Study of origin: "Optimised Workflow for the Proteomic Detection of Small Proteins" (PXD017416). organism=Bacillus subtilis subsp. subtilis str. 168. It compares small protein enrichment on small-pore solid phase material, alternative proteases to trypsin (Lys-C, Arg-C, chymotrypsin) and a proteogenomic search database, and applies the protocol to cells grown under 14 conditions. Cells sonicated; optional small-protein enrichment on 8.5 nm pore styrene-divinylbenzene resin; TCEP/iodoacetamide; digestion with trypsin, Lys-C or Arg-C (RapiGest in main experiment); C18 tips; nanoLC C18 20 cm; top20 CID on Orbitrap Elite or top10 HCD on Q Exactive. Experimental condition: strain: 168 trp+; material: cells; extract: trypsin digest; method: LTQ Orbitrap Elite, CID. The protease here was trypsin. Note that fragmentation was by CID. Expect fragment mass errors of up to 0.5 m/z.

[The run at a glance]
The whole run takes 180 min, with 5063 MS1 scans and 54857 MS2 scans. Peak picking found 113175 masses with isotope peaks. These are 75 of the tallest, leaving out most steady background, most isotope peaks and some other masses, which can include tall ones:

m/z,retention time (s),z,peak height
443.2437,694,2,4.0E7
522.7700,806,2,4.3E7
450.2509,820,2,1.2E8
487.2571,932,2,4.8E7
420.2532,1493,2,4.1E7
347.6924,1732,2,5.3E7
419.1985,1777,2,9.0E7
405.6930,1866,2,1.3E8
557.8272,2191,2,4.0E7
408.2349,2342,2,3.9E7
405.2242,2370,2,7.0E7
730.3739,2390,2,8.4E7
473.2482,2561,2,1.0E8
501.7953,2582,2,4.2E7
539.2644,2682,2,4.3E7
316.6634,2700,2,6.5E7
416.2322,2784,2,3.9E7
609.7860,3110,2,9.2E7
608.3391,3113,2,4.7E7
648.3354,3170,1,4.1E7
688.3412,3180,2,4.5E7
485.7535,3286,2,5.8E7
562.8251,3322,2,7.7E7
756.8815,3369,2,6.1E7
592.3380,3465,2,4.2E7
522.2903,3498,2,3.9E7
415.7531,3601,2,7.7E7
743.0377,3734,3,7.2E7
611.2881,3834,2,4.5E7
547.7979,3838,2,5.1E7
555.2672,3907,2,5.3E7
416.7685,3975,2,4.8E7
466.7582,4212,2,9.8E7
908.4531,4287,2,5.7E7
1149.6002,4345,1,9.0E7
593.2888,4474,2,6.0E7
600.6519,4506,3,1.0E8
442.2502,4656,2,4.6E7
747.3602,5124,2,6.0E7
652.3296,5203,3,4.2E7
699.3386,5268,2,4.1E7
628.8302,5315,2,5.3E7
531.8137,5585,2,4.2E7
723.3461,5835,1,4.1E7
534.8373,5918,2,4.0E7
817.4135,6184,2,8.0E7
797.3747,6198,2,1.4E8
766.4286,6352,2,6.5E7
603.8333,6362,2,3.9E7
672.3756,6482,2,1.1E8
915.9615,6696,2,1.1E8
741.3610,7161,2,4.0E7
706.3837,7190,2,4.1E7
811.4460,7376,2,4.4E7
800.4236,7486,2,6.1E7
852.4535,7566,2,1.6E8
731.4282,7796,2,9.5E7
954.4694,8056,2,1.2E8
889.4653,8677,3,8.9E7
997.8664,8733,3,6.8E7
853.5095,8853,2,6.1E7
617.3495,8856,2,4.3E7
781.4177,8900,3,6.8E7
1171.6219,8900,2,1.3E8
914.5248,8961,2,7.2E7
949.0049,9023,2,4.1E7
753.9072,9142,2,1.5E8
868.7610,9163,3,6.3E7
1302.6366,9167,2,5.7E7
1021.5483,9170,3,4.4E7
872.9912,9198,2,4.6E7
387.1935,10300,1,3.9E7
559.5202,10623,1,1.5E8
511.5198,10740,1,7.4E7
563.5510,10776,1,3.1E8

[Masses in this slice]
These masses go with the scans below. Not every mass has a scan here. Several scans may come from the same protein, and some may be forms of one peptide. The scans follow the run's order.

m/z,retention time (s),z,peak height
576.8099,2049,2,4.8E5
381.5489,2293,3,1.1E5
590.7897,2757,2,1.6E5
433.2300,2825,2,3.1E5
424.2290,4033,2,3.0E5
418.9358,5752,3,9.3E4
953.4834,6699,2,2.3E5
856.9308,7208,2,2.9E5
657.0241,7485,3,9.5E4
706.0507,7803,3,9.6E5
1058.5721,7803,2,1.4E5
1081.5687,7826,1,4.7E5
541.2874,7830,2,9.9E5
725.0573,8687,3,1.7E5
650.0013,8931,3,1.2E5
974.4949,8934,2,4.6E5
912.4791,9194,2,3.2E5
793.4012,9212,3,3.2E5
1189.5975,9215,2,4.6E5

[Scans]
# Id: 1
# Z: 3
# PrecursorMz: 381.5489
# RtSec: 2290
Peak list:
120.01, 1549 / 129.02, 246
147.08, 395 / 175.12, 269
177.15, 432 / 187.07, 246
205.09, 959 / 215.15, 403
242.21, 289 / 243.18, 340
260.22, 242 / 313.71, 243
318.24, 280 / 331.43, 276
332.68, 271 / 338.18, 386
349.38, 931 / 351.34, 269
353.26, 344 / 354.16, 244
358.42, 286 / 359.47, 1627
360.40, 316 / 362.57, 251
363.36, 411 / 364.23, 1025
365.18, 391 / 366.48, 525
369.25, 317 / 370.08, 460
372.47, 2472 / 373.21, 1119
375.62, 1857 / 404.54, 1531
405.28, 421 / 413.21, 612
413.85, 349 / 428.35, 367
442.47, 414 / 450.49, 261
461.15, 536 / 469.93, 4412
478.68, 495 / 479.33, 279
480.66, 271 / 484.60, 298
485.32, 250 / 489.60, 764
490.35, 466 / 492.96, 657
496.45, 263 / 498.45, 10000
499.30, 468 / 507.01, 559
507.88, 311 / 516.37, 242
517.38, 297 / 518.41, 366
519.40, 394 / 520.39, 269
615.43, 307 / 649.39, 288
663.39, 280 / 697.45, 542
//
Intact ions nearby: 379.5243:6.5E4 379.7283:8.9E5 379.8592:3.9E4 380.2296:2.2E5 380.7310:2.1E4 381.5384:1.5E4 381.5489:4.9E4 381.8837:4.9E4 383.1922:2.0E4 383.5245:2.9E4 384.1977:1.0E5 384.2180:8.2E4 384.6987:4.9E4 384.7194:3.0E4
Peak assignments: y9++ at 498.45, y8++ at 469.93, prec-H2O+++ at 375.62, y3 at 359.47, Imm-F at 120.01, y7-H2O++ at 404.54, b2 at 205.09, y6++ at 349.38, y6 at 697.45, a2 at 177.15, y1 at 147.08, y3 iso1 at 360.40, b3 at 318.24, y4 at 496.45, y2 at 260.22
Match: FGLQSNHVIK (fairly high, 95%)

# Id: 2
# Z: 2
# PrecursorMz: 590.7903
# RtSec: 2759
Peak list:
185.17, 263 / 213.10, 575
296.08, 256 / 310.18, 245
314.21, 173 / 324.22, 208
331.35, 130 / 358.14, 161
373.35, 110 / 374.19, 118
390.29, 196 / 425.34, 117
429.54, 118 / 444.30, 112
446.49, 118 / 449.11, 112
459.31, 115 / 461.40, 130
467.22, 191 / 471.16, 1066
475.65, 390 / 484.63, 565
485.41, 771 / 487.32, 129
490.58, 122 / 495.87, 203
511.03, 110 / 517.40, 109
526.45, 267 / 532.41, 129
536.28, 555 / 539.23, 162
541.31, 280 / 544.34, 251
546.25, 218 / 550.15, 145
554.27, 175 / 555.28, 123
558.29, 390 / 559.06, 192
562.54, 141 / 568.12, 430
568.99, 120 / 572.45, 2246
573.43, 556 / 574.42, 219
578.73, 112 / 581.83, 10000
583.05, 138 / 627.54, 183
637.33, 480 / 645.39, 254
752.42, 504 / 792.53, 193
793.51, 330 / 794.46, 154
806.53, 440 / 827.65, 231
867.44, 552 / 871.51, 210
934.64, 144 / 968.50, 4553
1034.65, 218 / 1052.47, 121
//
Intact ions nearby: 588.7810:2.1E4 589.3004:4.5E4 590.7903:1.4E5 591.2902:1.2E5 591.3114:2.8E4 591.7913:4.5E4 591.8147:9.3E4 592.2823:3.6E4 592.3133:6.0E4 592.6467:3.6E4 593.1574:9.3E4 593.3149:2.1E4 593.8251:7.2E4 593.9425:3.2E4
Peak assignments: prec-H2O++ at 581.83, y8 at 968.50, b2 at 213.10, y4 at 536.28, y7 at 867.44, y6 at 752.42, y5 at 637.33, y9++ at 541.31, b5-H2O at 526.45, a2 at 185.17, b6 at 645.39, b5 at 544.34, y2 at 310.18, b9 at 1034.65, b8 at 871.51
Match: VLTDDTPEYK (high, 99%)

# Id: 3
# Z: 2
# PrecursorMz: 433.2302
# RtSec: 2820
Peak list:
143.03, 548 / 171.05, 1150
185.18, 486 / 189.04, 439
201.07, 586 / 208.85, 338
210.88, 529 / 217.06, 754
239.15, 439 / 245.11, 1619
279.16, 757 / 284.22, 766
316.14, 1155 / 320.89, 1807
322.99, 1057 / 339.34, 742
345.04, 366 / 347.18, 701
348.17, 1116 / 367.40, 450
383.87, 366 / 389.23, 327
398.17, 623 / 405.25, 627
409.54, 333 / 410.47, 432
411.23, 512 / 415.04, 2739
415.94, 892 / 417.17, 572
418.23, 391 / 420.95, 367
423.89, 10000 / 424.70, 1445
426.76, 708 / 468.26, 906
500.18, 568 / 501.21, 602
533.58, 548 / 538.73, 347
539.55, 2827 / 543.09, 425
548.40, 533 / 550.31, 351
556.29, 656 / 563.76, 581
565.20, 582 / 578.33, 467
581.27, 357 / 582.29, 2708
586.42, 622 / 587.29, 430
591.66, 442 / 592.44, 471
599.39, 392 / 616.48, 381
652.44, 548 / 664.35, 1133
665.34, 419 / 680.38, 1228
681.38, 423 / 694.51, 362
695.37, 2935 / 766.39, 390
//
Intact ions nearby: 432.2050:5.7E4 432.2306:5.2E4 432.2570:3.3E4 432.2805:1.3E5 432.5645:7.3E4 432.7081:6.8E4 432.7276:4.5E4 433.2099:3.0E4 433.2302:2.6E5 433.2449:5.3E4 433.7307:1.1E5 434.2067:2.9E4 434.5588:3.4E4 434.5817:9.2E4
Peak assignments: no ion series assigned
Match: unassigned

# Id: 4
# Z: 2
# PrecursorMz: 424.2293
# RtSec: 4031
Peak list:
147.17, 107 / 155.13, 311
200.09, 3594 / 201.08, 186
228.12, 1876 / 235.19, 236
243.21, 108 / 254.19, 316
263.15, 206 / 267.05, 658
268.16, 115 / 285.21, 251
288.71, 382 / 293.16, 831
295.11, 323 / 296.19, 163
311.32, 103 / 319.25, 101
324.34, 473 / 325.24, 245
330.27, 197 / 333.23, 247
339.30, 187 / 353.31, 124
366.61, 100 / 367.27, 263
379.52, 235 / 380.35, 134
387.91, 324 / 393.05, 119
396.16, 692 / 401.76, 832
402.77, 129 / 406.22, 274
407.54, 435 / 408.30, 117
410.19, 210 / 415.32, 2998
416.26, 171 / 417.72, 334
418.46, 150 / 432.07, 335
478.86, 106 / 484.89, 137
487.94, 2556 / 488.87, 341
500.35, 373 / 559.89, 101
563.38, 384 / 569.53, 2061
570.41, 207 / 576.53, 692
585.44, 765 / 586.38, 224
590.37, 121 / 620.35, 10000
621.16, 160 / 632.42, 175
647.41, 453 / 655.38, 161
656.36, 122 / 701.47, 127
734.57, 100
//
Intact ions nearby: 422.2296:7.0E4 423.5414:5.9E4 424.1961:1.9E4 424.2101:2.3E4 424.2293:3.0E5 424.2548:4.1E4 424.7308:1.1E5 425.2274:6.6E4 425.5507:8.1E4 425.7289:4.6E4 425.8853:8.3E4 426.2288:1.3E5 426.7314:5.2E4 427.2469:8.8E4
Peak assignments: y5 at 620.35, a2 at 200.09, b2 at 228.12, b3-H2O at 267.05, y4 at 563.38, y3 at 432.07, y6++ at 367.27, b3 at 285.21, y2 at 333.23, y5 iso1 at 621.16
Match: [Carbamidomethyl]-GIGMVWK (medium, 70%)

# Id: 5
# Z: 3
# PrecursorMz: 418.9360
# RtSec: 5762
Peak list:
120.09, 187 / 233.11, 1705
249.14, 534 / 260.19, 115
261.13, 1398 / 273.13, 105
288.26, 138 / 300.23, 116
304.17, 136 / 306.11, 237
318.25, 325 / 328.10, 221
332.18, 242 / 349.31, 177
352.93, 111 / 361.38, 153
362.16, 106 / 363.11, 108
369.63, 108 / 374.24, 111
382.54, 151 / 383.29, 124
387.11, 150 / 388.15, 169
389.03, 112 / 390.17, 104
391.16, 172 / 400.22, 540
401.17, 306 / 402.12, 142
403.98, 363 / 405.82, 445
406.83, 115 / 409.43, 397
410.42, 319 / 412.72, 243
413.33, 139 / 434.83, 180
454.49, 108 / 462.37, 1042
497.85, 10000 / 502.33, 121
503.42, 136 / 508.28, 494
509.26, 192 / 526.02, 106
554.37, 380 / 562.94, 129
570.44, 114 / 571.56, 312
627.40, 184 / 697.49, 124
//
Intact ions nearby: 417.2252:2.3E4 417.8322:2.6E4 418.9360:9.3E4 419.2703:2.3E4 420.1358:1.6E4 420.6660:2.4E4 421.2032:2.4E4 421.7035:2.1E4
Peak assignments: y9++ at 497.85, a2 at 233.11, b2 at 261.13, y8++ at 462.37, y3 at 400.22, y7++ at 405.82, y10++ at 554.37, b3 at 332.18, b6++ at 328.10
Match: FLALLPSLKPR (high, 99%)

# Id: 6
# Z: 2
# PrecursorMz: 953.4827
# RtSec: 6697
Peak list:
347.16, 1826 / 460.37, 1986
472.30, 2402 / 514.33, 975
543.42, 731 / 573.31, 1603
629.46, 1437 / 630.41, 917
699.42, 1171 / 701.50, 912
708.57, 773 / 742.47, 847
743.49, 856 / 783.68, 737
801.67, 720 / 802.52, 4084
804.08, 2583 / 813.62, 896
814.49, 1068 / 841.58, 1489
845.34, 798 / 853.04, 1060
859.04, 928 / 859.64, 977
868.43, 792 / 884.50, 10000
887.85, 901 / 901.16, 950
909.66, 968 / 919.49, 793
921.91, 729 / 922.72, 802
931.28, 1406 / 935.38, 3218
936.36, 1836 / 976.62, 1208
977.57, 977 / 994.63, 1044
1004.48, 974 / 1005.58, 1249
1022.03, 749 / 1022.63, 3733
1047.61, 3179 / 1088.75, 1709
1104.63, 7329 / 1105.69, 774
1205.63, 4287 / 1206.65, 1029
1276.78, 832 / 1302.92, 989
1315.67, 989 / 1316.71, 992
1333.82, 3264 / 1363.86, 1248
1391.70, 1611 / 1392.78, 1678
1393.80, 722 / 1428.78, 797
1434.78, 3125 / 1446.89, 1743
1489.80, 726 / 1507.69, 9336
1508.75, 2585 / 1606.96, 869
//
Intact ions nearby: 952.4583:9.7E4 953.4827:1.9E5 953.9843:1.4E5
Peak assignments: y8 at 884.50, y10 at 1104.63, y11 at 1205.63, b7 at 802.52, b9 at 1022.63, y12 at 1333.82, y9 at 1047.61, b13 at 1434.78, y4 at 472.30, b4 at 460.37, b3 at 347.16, y13 at 1446.89, b5 at 573.31, b8-H2O at 841.58, b9-NH3 at 1005.58, b12 at 1363.86, a9 at 994.63, y11 iso1 at 1206.65, y12-NH3 at 1316.71, y12-H2O at 1315.67, b8 at 859.64, b6 at 701.50, y13-H2O at 1428.78, y10 iso1 at 1105.69, y5 at 543.42
Match: [Carbamidomethyl]-FAAIIQTGYPDEAPEVK (medium, 75%)

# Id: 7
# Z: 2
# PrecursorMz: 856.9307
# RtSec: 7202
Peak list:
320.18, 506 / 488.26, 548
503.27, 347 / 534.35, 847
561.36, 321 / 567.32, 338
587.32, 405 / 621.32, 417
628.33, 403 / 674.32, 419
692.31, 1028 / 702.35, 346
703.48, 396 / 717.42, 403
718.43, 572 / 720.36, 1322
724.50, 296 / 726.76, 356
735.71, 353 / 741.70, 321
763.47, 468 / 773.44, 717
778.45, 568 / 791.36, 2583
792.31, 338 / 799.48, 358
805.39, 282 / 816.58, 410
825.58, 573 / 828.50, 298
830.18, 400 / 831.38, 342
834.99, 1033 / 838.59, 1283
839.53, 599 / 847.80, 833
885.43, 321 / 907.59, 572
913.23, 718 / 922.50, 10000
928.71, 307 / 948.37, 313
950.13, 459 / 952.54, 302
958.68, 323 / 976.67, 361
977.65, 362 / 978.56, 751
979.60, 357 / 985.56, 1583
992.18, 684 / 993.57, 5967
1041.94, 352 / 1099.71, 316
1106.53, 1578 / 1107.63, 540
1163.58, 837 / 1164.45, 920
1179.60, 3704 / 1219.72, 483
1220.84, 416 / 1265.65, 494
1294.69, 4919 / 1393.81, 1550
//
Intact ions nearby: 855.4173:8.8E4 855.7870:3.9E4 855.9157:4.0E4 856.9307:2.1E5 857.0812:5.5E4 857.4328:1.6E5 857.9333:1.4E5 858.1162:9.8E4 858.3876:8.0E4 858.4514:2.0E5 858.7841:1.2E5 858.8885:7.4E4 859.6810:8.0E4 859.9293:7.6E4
Peak assignments: y8 at 922.50, y9 at 993.57, y11 at 1294.69, y10 at 1179.60, b7 at 791.36, y12 at 1393.81, b6 at 720.36, a6 at 692.31, b5 at 534.35, prec-H2O++ at 847.80, b7-H2O at 773.44, y7 at 825.58, b3 at 320.18, b11 at 1265.65, b6-H2O at 702.35, b7 iso1 at 792.31, y5 at 561.36, y6 at 724.50
Match: YGVVDWAPTYLTEAK (high, 99%)

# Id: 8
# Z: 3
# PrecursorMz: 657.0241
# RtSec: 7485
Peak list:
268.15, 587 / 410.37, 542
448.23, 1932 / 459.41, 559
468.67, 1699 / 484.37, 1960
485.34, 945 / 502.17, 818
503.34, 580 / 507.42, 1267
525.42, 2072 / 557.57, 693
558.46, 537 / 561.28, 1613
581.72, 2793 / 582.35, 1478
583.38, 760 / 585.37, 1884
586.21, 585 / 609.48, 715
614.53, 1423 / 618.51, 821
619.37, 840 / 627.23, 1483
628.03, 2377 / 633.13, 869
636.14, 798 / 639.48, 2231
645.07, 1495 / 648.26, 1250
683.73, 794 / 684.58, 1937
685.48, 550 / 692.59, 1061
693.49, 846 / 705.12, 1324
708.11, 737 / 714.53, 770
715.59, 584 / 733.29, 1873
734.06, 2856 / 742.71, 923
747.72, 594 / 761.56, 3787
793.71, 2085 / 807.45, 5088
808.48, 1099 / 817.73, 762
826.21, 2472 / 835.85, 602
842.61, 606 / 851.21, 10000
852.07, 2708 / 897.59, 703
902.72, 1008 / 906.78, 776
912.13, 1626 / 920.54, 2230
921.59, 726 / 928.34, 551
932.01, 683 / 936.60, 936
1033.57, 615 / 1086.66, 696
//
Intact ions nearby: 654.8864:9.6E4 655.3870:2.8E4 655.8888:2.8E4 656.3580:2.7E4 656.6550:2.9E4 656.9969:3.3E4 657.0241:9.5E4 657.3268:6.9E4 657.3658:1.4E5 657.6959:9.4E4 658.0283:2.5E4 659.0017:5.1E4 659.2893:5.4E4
Peak assignments: y7 at 807.45, b14++ at 761.56, b11++ at 581.72, b15++ at 826.21, b12++ at 639.48, y8 at 920.54, b10++ at 525.42, y4 at 448.23, b9++ at 468.67, b17++ or y17-H2O++ at 912.13, y5 at 561.28, b5 at 582.35, b13++ at 705.12, y7 iso1 at 808.48, b9 at 936.60, b5 iso1 at 583.38, y8 iso1 at 921.59, y9 at 1033.57
Match: KQEPVPSAVILDMLETAK (fairly high, 90%)

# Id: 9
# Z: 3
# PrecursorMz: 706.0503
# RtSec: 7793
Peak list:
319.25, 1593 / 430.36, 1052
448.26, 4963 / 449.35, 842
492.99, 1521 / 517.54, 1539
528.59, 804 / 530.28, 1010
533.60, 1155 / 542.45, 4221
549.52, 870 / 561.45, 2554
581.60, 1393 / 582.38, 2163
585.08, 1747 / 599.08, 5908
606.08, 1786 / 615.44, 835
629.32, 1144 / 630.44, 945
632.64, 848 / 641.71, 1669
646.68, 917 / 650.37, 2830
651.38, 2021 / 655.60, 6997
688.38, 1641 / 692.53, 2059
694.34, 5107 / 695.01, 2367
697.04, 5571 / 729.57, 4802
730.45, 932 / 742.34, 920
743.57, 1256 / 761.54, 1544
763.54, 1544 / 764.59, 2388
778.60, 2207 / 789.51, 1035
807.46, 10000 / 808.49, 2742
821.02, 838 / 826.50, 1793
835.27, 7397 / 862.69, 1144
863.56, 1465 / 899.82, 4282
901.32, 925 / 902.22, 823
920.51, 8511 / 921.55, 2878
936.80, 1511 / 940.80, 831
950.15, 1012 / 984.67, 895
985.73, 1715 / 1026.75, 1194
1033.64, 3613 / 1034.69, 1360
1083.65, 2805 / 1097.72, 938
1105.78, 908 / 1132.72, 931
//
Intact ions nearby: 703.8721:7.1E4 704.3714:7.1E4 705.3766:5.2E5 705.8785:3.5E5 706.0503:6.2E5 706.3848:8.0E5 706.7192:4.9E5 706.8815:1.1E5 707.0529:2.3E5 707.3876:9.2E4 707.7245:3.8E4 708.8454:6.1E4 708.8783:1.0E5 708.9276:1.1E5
Relative to scan 8, this peptide measures about 147.08 Da heavier. Recurring here: scan 8's y4, y5, y7, y8 and y9. Moved by the same mass, divided by the ion's charge: that scan's b5 to 729.57 (b6 here), b9 to 1083.65 (b10 here), b9++ to 542.45 (b10++ here), b10++ to 599.08 (b11++ here), b11++ to 655.60 (b12++ here).
Peak assignments: y7 at 807.46, y8 at 920.51, b15++ at 835.27, b12++ at 655.60, b11++ at 599.08, y13++ at 694.34, y4 at 448.26, b6 at 729.57, b16++ at 899.82, b10++ at 542.45, y9 at 1033.64, y8 iso1 at 921.55, b10 at 1083.65, y5 at 561.45, b14++ at 778.60, y6 at 692.53, b7 at 826.50, y3 at 319.25, y9++ at 517.54, b9++ at 492.99, y9 iso1 at 1034.69, b17++ at 950.15, b6 iso1 at 730.45, y10 at 1132.72, b9 at 984.67, y4 iso1 at 449.35
Match: FKQEPVPSAVILDMLETAK (high, 99%)

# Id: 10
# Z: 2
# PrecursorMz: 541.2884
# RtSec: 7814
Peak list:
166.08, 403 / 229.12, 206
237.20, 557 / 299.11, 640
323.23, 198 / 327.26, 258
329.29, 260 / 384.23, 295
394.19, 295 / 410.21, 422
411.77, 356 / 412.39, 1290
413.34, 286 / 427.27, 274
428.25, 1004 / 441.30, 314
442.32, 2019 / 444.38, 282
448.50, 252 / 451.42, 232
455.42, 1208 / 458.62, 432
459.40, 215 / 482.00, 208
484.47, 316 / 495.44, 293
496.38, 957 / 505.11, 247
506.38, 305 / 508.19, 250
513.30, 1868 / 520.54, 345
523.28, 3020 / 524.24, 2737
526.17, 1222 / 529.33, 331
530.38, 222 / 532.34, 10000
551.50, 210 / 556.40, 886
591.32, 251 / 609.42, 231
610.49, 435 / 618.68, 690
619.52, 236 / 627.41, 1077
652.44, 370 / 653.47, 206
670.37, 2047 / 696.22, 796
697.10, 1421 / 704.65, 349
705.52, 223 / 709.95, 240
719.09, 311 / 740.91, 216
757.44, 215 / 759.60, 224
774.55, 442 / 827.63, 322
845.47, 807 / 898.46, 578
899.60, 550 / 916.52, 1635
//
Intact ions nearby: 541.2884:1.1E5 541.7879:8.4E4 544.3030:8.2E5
Peak assignments: prec-H2O++ at 532.34, y6 at 670.37, b9 at 916.52, b4 at 412.39, b5 at 526.17, y4 at 455.42, b6 at 627.41, y5 at 556.40, b8 at 845.47, b3 at 299.11, b9-H2O at 898.46, y2 at 237.20, b7 at 774.55, y1 at 166.08, y6-H2O at 652.44, b8-H2O at 827.63, a4 at 384.23, b4-H2O at 394.19, b4 iso1 at 413.34, b6-H2O at 609.42, b7-NH3 at 757.44
Match: ANLINTFAAF (high, 99%)

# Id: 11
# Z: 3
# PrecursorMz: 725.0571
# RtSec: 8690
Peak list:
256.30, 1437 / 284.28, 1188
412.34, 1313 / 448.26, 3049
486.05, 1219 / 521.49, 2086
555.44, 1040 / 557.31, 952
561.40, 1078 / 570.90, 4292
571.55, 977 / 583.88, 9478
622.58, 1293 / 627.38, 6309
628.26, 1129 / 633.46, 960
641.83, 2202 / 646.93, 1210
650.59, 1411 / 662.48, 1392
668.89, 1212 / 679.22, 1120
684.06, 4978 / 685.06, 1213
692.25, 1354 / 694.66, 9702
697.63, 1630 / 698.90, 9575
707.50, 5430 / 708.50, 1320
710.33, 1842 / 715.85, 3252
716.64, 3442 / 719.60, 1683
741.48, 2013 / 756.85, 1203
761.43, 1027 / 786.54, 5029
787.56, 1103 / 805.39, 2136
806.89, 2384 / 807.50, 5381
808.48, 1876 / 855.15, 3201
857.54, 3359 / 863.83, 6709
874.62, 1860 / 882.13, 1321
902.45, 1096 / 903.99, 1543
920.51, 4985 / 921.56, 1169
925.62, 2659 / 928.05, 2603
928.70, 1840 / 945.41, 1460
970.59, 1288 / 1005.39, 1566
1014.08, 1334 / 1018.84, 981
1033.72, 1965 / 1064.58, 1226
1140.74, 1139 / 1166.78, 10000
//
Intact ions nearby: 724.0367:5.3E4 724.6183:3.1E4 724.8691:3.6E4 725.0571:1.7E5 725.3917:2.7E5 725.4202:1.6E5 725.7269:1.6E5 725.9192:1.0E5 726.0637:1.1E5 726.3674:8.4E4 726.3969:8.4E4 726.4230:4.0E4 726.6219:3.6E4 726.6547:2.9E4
Peak assignments: y13++ at 694.66, b15++ at 863.83, b11++ at 627.38, y7 at 807.50, b6 at 786.54, y8 at 920.51, b12++ at 684.06, b10++ at 570.90, y4 at 448.26, b16++ at 928.05, b14++ at 806.89, b9++ at 521.49, b13++ at 741.48, y9 at 1033.72, y7 iso1 at 808.48, b18++ at 1014.08, b8 at 970.59, b8++ at 486.05, y8 iso1 at 921.56, b10 at 1140.74, b6 iso1 at 787.56, y5 at 561.40
Match: [Carbamidomethyl]-FKQEPVPSAVILDMLETAK (low, 50%); else FKQE[Carbamidomethyl]PVPSAVILDMLETAK (very low, 5%); else FK[Carbamidomethyl]QEPVPSAVILDMLETAK (very low, 5%)
Positional isomers that this scan does not fully resolve.

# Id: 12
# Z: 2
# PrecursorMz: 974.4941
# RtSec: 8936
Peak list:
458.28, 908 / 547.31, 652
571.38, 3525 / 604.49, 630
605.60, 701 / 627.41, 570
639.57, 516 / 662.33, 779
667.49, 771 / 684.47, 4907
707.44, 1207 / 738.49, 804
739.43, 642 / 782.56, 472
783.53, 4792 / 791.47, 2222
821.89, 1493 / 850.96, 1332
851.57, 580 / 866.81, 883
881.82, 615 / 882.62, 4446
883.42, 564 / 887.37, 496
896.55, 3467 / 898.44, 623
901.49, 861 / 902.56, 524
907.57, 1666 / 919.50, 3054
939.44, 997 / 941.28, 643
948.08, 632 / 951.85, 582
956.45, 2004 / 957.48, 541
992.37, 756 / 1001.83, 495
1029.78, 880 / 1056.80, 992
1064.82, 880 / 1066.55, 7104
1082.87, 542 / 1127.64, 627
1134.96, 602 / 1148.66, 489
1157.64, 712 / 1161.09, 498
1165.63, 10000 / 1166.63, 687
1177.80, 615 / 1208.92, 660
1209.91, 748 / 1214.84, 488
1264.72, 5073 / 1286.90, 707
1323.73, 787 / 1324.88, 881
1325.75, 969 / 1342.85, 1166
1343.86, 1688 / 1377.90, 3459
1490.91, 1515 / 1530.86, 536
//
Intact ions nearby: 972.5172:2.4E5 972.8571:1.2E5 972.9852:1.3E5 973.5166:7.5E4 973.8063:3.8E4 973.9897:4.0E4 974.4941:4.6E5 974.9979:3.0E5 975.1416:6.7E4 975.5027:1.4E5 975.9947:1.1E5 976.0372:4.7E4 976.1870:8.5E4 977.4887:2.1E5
Peak assignments: y9 at 1165.63, y8 at 1066.55, y10 at 1264.72, b6 at 684.47, b7 at 783.53, b8 at 882.62, b5 at 571.38, y15++ at 896.55, y11 at 1377.90, y7 at 919.50, y6 at 791.47, y12 at 1490.91, b4 at 458.28, b9 at 1029.78, y7-H2O at 901.49, y5 at 662.33, b6-NH3 at 667.49, b10 at 1157.64, b11 at 1286.90, y9 iso1 at 1166.63, y4 at 547.31, b13 at 1530.86, y7-H2O iso1 at 902.56, y9-NH3 at 1148.66
Match: [Carbamidomethyl]-VPGFLLVVFQEDENER (fairly high, 90%)

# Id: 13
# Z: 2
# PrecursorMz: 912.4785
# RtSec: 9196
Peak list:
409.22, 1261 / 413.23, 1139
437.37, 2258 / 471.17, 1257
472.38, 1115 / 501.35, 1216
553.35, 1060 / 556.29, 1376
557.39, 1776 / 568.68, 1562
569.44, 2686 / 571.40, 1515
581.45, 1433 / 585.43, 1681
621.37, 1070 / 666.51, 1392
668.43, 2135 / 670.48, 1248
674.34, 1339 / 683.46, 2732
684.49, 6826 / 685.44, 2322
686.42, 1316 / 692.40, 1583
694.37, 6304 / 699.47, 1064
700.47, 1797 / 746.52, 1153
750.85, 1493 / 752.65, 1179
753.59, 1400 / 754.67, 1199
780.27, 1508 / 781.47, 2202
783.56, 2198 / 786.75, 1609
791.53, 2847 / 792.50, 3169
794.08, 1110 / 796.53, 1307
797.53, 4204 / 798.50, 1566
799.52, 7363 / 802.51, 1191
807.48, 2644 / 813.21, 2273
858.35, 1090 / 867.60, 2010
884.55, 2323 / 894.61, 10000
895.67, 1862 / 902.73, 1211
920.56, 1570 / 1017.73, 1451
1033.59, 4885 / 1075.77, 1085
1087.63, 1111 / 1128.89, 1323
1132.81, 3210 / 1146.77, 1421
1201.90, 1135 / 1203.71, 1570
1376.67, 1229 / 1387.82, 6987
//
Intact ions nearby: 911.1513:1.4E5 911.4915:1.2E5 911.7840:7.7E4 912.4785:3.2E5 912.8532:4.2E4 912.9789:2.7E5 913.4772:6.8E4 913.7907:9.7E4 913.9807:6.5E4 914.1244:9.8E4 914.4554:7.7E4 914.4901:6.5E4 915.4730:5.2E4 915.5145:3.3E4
Compared with scan 8, the neutral mass is about 145.11 Da lighter. Shared peaks include that scan's y7, y8 and y9. Shifted by that mass: scan 8's b5 to 437.37 (b4 here), b9 to 791.53 (b8 here).
Peak assignments: y13 at 1387.82, y13++ at 694.37, y9 at 1033.59, y10 at 1132.81, y15++ at 792.50, b8 at 791.53, y7 at 807.48, b4 at 437.37, b7 or y6 at 692.40, y8 at 920.56, y11 at 1203.71, b10 at 1017.73, b7-H2O or y6-H2O at 674.34, b13 at 1376.67, b6 at 621.37
Match: [Gln->pyro-Glu]-QEPVPSAVILDMLETAK (high, 99%)

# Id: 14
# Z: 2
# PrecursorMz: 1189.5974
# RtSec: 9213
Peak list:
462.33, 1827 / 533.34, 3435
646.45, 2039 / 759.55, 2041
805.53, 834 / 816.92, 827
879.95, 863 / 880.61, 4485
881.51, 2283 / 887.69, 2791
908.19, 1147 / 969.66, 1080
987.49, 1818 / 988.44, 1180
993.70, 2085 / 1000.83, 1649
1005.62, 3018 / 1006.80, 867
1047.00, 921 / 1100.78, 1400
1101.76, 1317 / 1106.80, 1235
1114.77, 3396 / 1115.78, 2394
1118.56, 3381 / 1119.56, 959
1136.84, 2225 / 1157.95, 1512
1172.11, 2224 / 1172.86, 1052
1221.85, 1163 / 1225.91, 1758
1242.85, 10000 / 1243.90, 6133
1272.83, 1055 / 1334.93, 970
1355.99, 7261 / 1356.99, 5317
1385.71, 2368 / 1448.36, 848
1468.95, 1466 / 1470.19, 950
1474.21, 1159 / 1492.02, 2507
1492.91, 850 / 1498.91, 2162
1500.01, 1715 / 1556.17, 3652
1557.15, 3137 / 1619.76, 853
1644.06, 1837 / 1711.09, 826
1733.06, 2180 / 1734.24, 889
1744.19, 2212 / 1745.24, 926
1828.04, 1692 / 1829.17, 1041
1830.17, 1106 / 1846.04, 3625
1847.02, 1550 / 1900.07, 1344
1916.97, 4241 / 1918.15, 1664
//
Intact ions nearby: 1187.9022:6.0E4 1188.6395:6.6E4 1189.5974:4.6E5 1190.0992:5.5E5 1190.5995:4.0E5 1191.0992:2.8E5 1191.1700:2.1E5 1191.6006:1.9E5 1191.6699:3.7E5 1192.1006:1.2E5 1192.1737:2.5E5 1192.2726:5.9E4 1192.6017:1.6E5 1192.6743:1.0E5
Peak assignments: y10 at 1242.85, y11 at 1355.99, y10 iso1 at 1243.90, y11 iso1 at 1356.99, b18 at 1916.97, y13 at 1556.17, b17 at 1846.04, y4 at 533.34, y9 at 1114.77, b11-H2O at 1118.56, y13 iso1 at 1557.15, b10-H2O at 1005.62, y7 at 887.69, b14 at 1492.02, y9 iso1 at 1115.78, b11 at 1136.84, y15 at 1744.19, b16 at 1733.06, y6 at 759.55, y5 at 646.45, y3 at 462.33, y10-NH3 at 1225.91, b17-H2O at 1828.04, b18 iso1 at 1918.15, y8 at 1000.83, b17 iso1 at 1847.02, y12 at 1468.95, b18-NH3 at 1900.07, y16++ at 908.19, b17-H2O iso1 at 1829.17, b11-H2O iso1 at 1119.56, y15 iso1 at 1745.24, b16 iso1 at 1734.24, b10-H2O iso1 at 1006.80, b15 at 1619.76, b14 iso1 at 1492.91, b8-H2O at 805.53
Match: DDDFAATSSLIQNLQLLAWEK (high, 99%)

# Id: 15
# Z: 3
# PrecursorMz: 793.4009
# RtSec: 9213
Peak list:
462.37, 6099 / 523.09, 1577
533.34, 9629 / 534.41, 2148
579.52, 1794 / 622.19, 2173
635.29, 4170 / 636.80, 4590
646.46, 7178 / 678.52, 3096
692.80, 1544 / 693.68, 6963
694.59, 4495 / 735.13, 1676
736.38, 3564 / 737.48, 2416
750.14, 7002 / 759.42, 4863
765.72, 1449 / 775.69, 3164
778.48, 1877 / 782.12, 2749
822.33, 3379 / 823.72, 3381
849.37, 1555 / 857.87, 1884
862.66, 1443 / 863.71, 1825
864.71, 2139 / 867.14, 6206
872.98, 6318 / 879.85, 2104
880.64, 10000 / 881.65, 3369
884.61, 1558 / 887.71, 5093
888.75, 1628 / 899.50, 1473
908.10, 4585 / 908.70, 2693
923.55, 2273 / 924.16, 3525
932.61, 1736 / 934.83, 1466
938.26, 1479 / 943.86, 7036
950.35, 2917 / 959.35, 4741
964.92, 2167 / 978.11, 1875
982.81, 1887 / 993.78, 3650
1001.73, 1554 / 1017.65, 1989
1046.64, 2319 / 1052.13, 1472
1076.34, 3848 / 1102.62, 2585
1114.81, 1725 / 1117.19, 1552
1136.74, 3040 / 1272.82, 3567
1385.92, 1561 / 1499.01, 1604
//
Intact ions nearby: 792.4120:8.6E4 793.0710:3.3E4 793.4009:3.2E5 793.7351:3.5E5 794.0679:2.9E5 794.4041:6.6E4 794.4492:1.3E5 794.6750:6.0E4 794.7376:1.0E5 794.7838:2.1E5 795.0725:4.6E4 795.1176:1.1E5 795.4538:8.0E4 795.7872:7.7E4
Same neutral mass as scan 14, in a different charge state and at about the same time. Recurring here: that scan's b11, y3, y4, y5, y6, y7, y9 and y16++.
Peak assignments: y4 at 533.34, y5 at 646.46, y17++ at 943.86, y15++ at 872.98, b16++ at 867.14, y3 at 462.37, y7 at 887.71, y6 at 759.42, b18++ at 959.35, y16++ at 908.10, b6 at 635.29, b7 at 736.38, y14++ at 822.33, y11++ at 678.52, b11 at 1136.74, b17++ at 923.55, y10++ at 622.19, y4 iso1 at 534.41, y13++ at 778.48, y15-H2O++ at 863.71, y9 at 1114.81, y12++ at 735.13, y7 iso1 at 888.75, b19++ at 1052.13, y17-H2O++ at 934.83
Match: DDDFAATSSLIQNLQLLAWEK (high, 99%)

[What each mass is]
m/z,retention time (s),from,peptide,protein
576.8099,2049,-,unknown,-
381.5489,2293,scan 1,FGLQSNHVIK,cypB
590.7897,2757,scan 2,VLTDDTPEYK,cypB
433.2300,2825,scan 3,unknown,-
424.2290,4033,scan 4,[Carbamidomethyl]-GIGMVWK (uncertain),"yfhC, if the peptide is right"
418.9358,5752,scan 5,FLALLPSLKPR,cypB
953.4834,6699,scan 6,[Carbamidomethyl]-FAAIIQTGYPDEAPEVK (uncertain),"yfhC, if the peptide is right"
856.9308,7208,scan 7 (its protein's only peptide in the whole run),YGVVDWAPTYLTEAK,glpT (rests on one peptide)
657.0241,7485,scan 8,KQEPVPSAVILDMLETAK,yfhC
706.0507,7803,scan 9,FKQEPVPSAVILDMLETAK,yfhC
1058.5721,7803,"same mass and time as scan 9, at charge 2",FKQEPVPSAVILDMLETAK,yfhC
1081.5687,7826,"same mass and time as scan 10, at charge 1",ANLINTFAAF,yfhC
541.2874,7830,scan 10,ANLINTFAAF,yfhC
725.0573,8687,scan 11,[Carbamidomethyl]-FKQEPVPSAVILDMLETAK (only a guess),"yfhC, if the peptide is right"
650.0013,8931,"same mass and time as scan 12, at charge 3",[Carbamidomethyl]-VPGFLLVVFQEDENER,yfhC
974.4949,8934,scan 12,[Carbamidomethyl]-VPGFLLVVFQEDENER,yfhC
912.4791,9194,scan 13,[Gln->pyro-Glu]-QEPVPSAVILDMLETAK,yfhC
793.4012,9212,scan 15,DDDFAATSSLIQNLQLLAWEK,yfhC
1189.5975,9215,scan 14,DDDFAATSSLIQNLQLLAWEK,yfhC

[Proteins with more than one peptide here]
- Scans 1, 2 and 5: 3 peptides of Bifunctional cytochrome P450/NADPH--P450 reductase 2 (cypB, O08336). These scans cover residues 300-309, 722-731 and 822-832 of its 1054 residues.
- Scans 8, 9, 10, 12, 13, 14 and 15: 6 peptides of Putative NAD(P)H nitroreductase YfhC (yfhC, O31571). These scans cover residues 26-44, 67-76, 99-114 and 117-137 of its 194 residues. Scans 4, 6 and 11 may belong here too.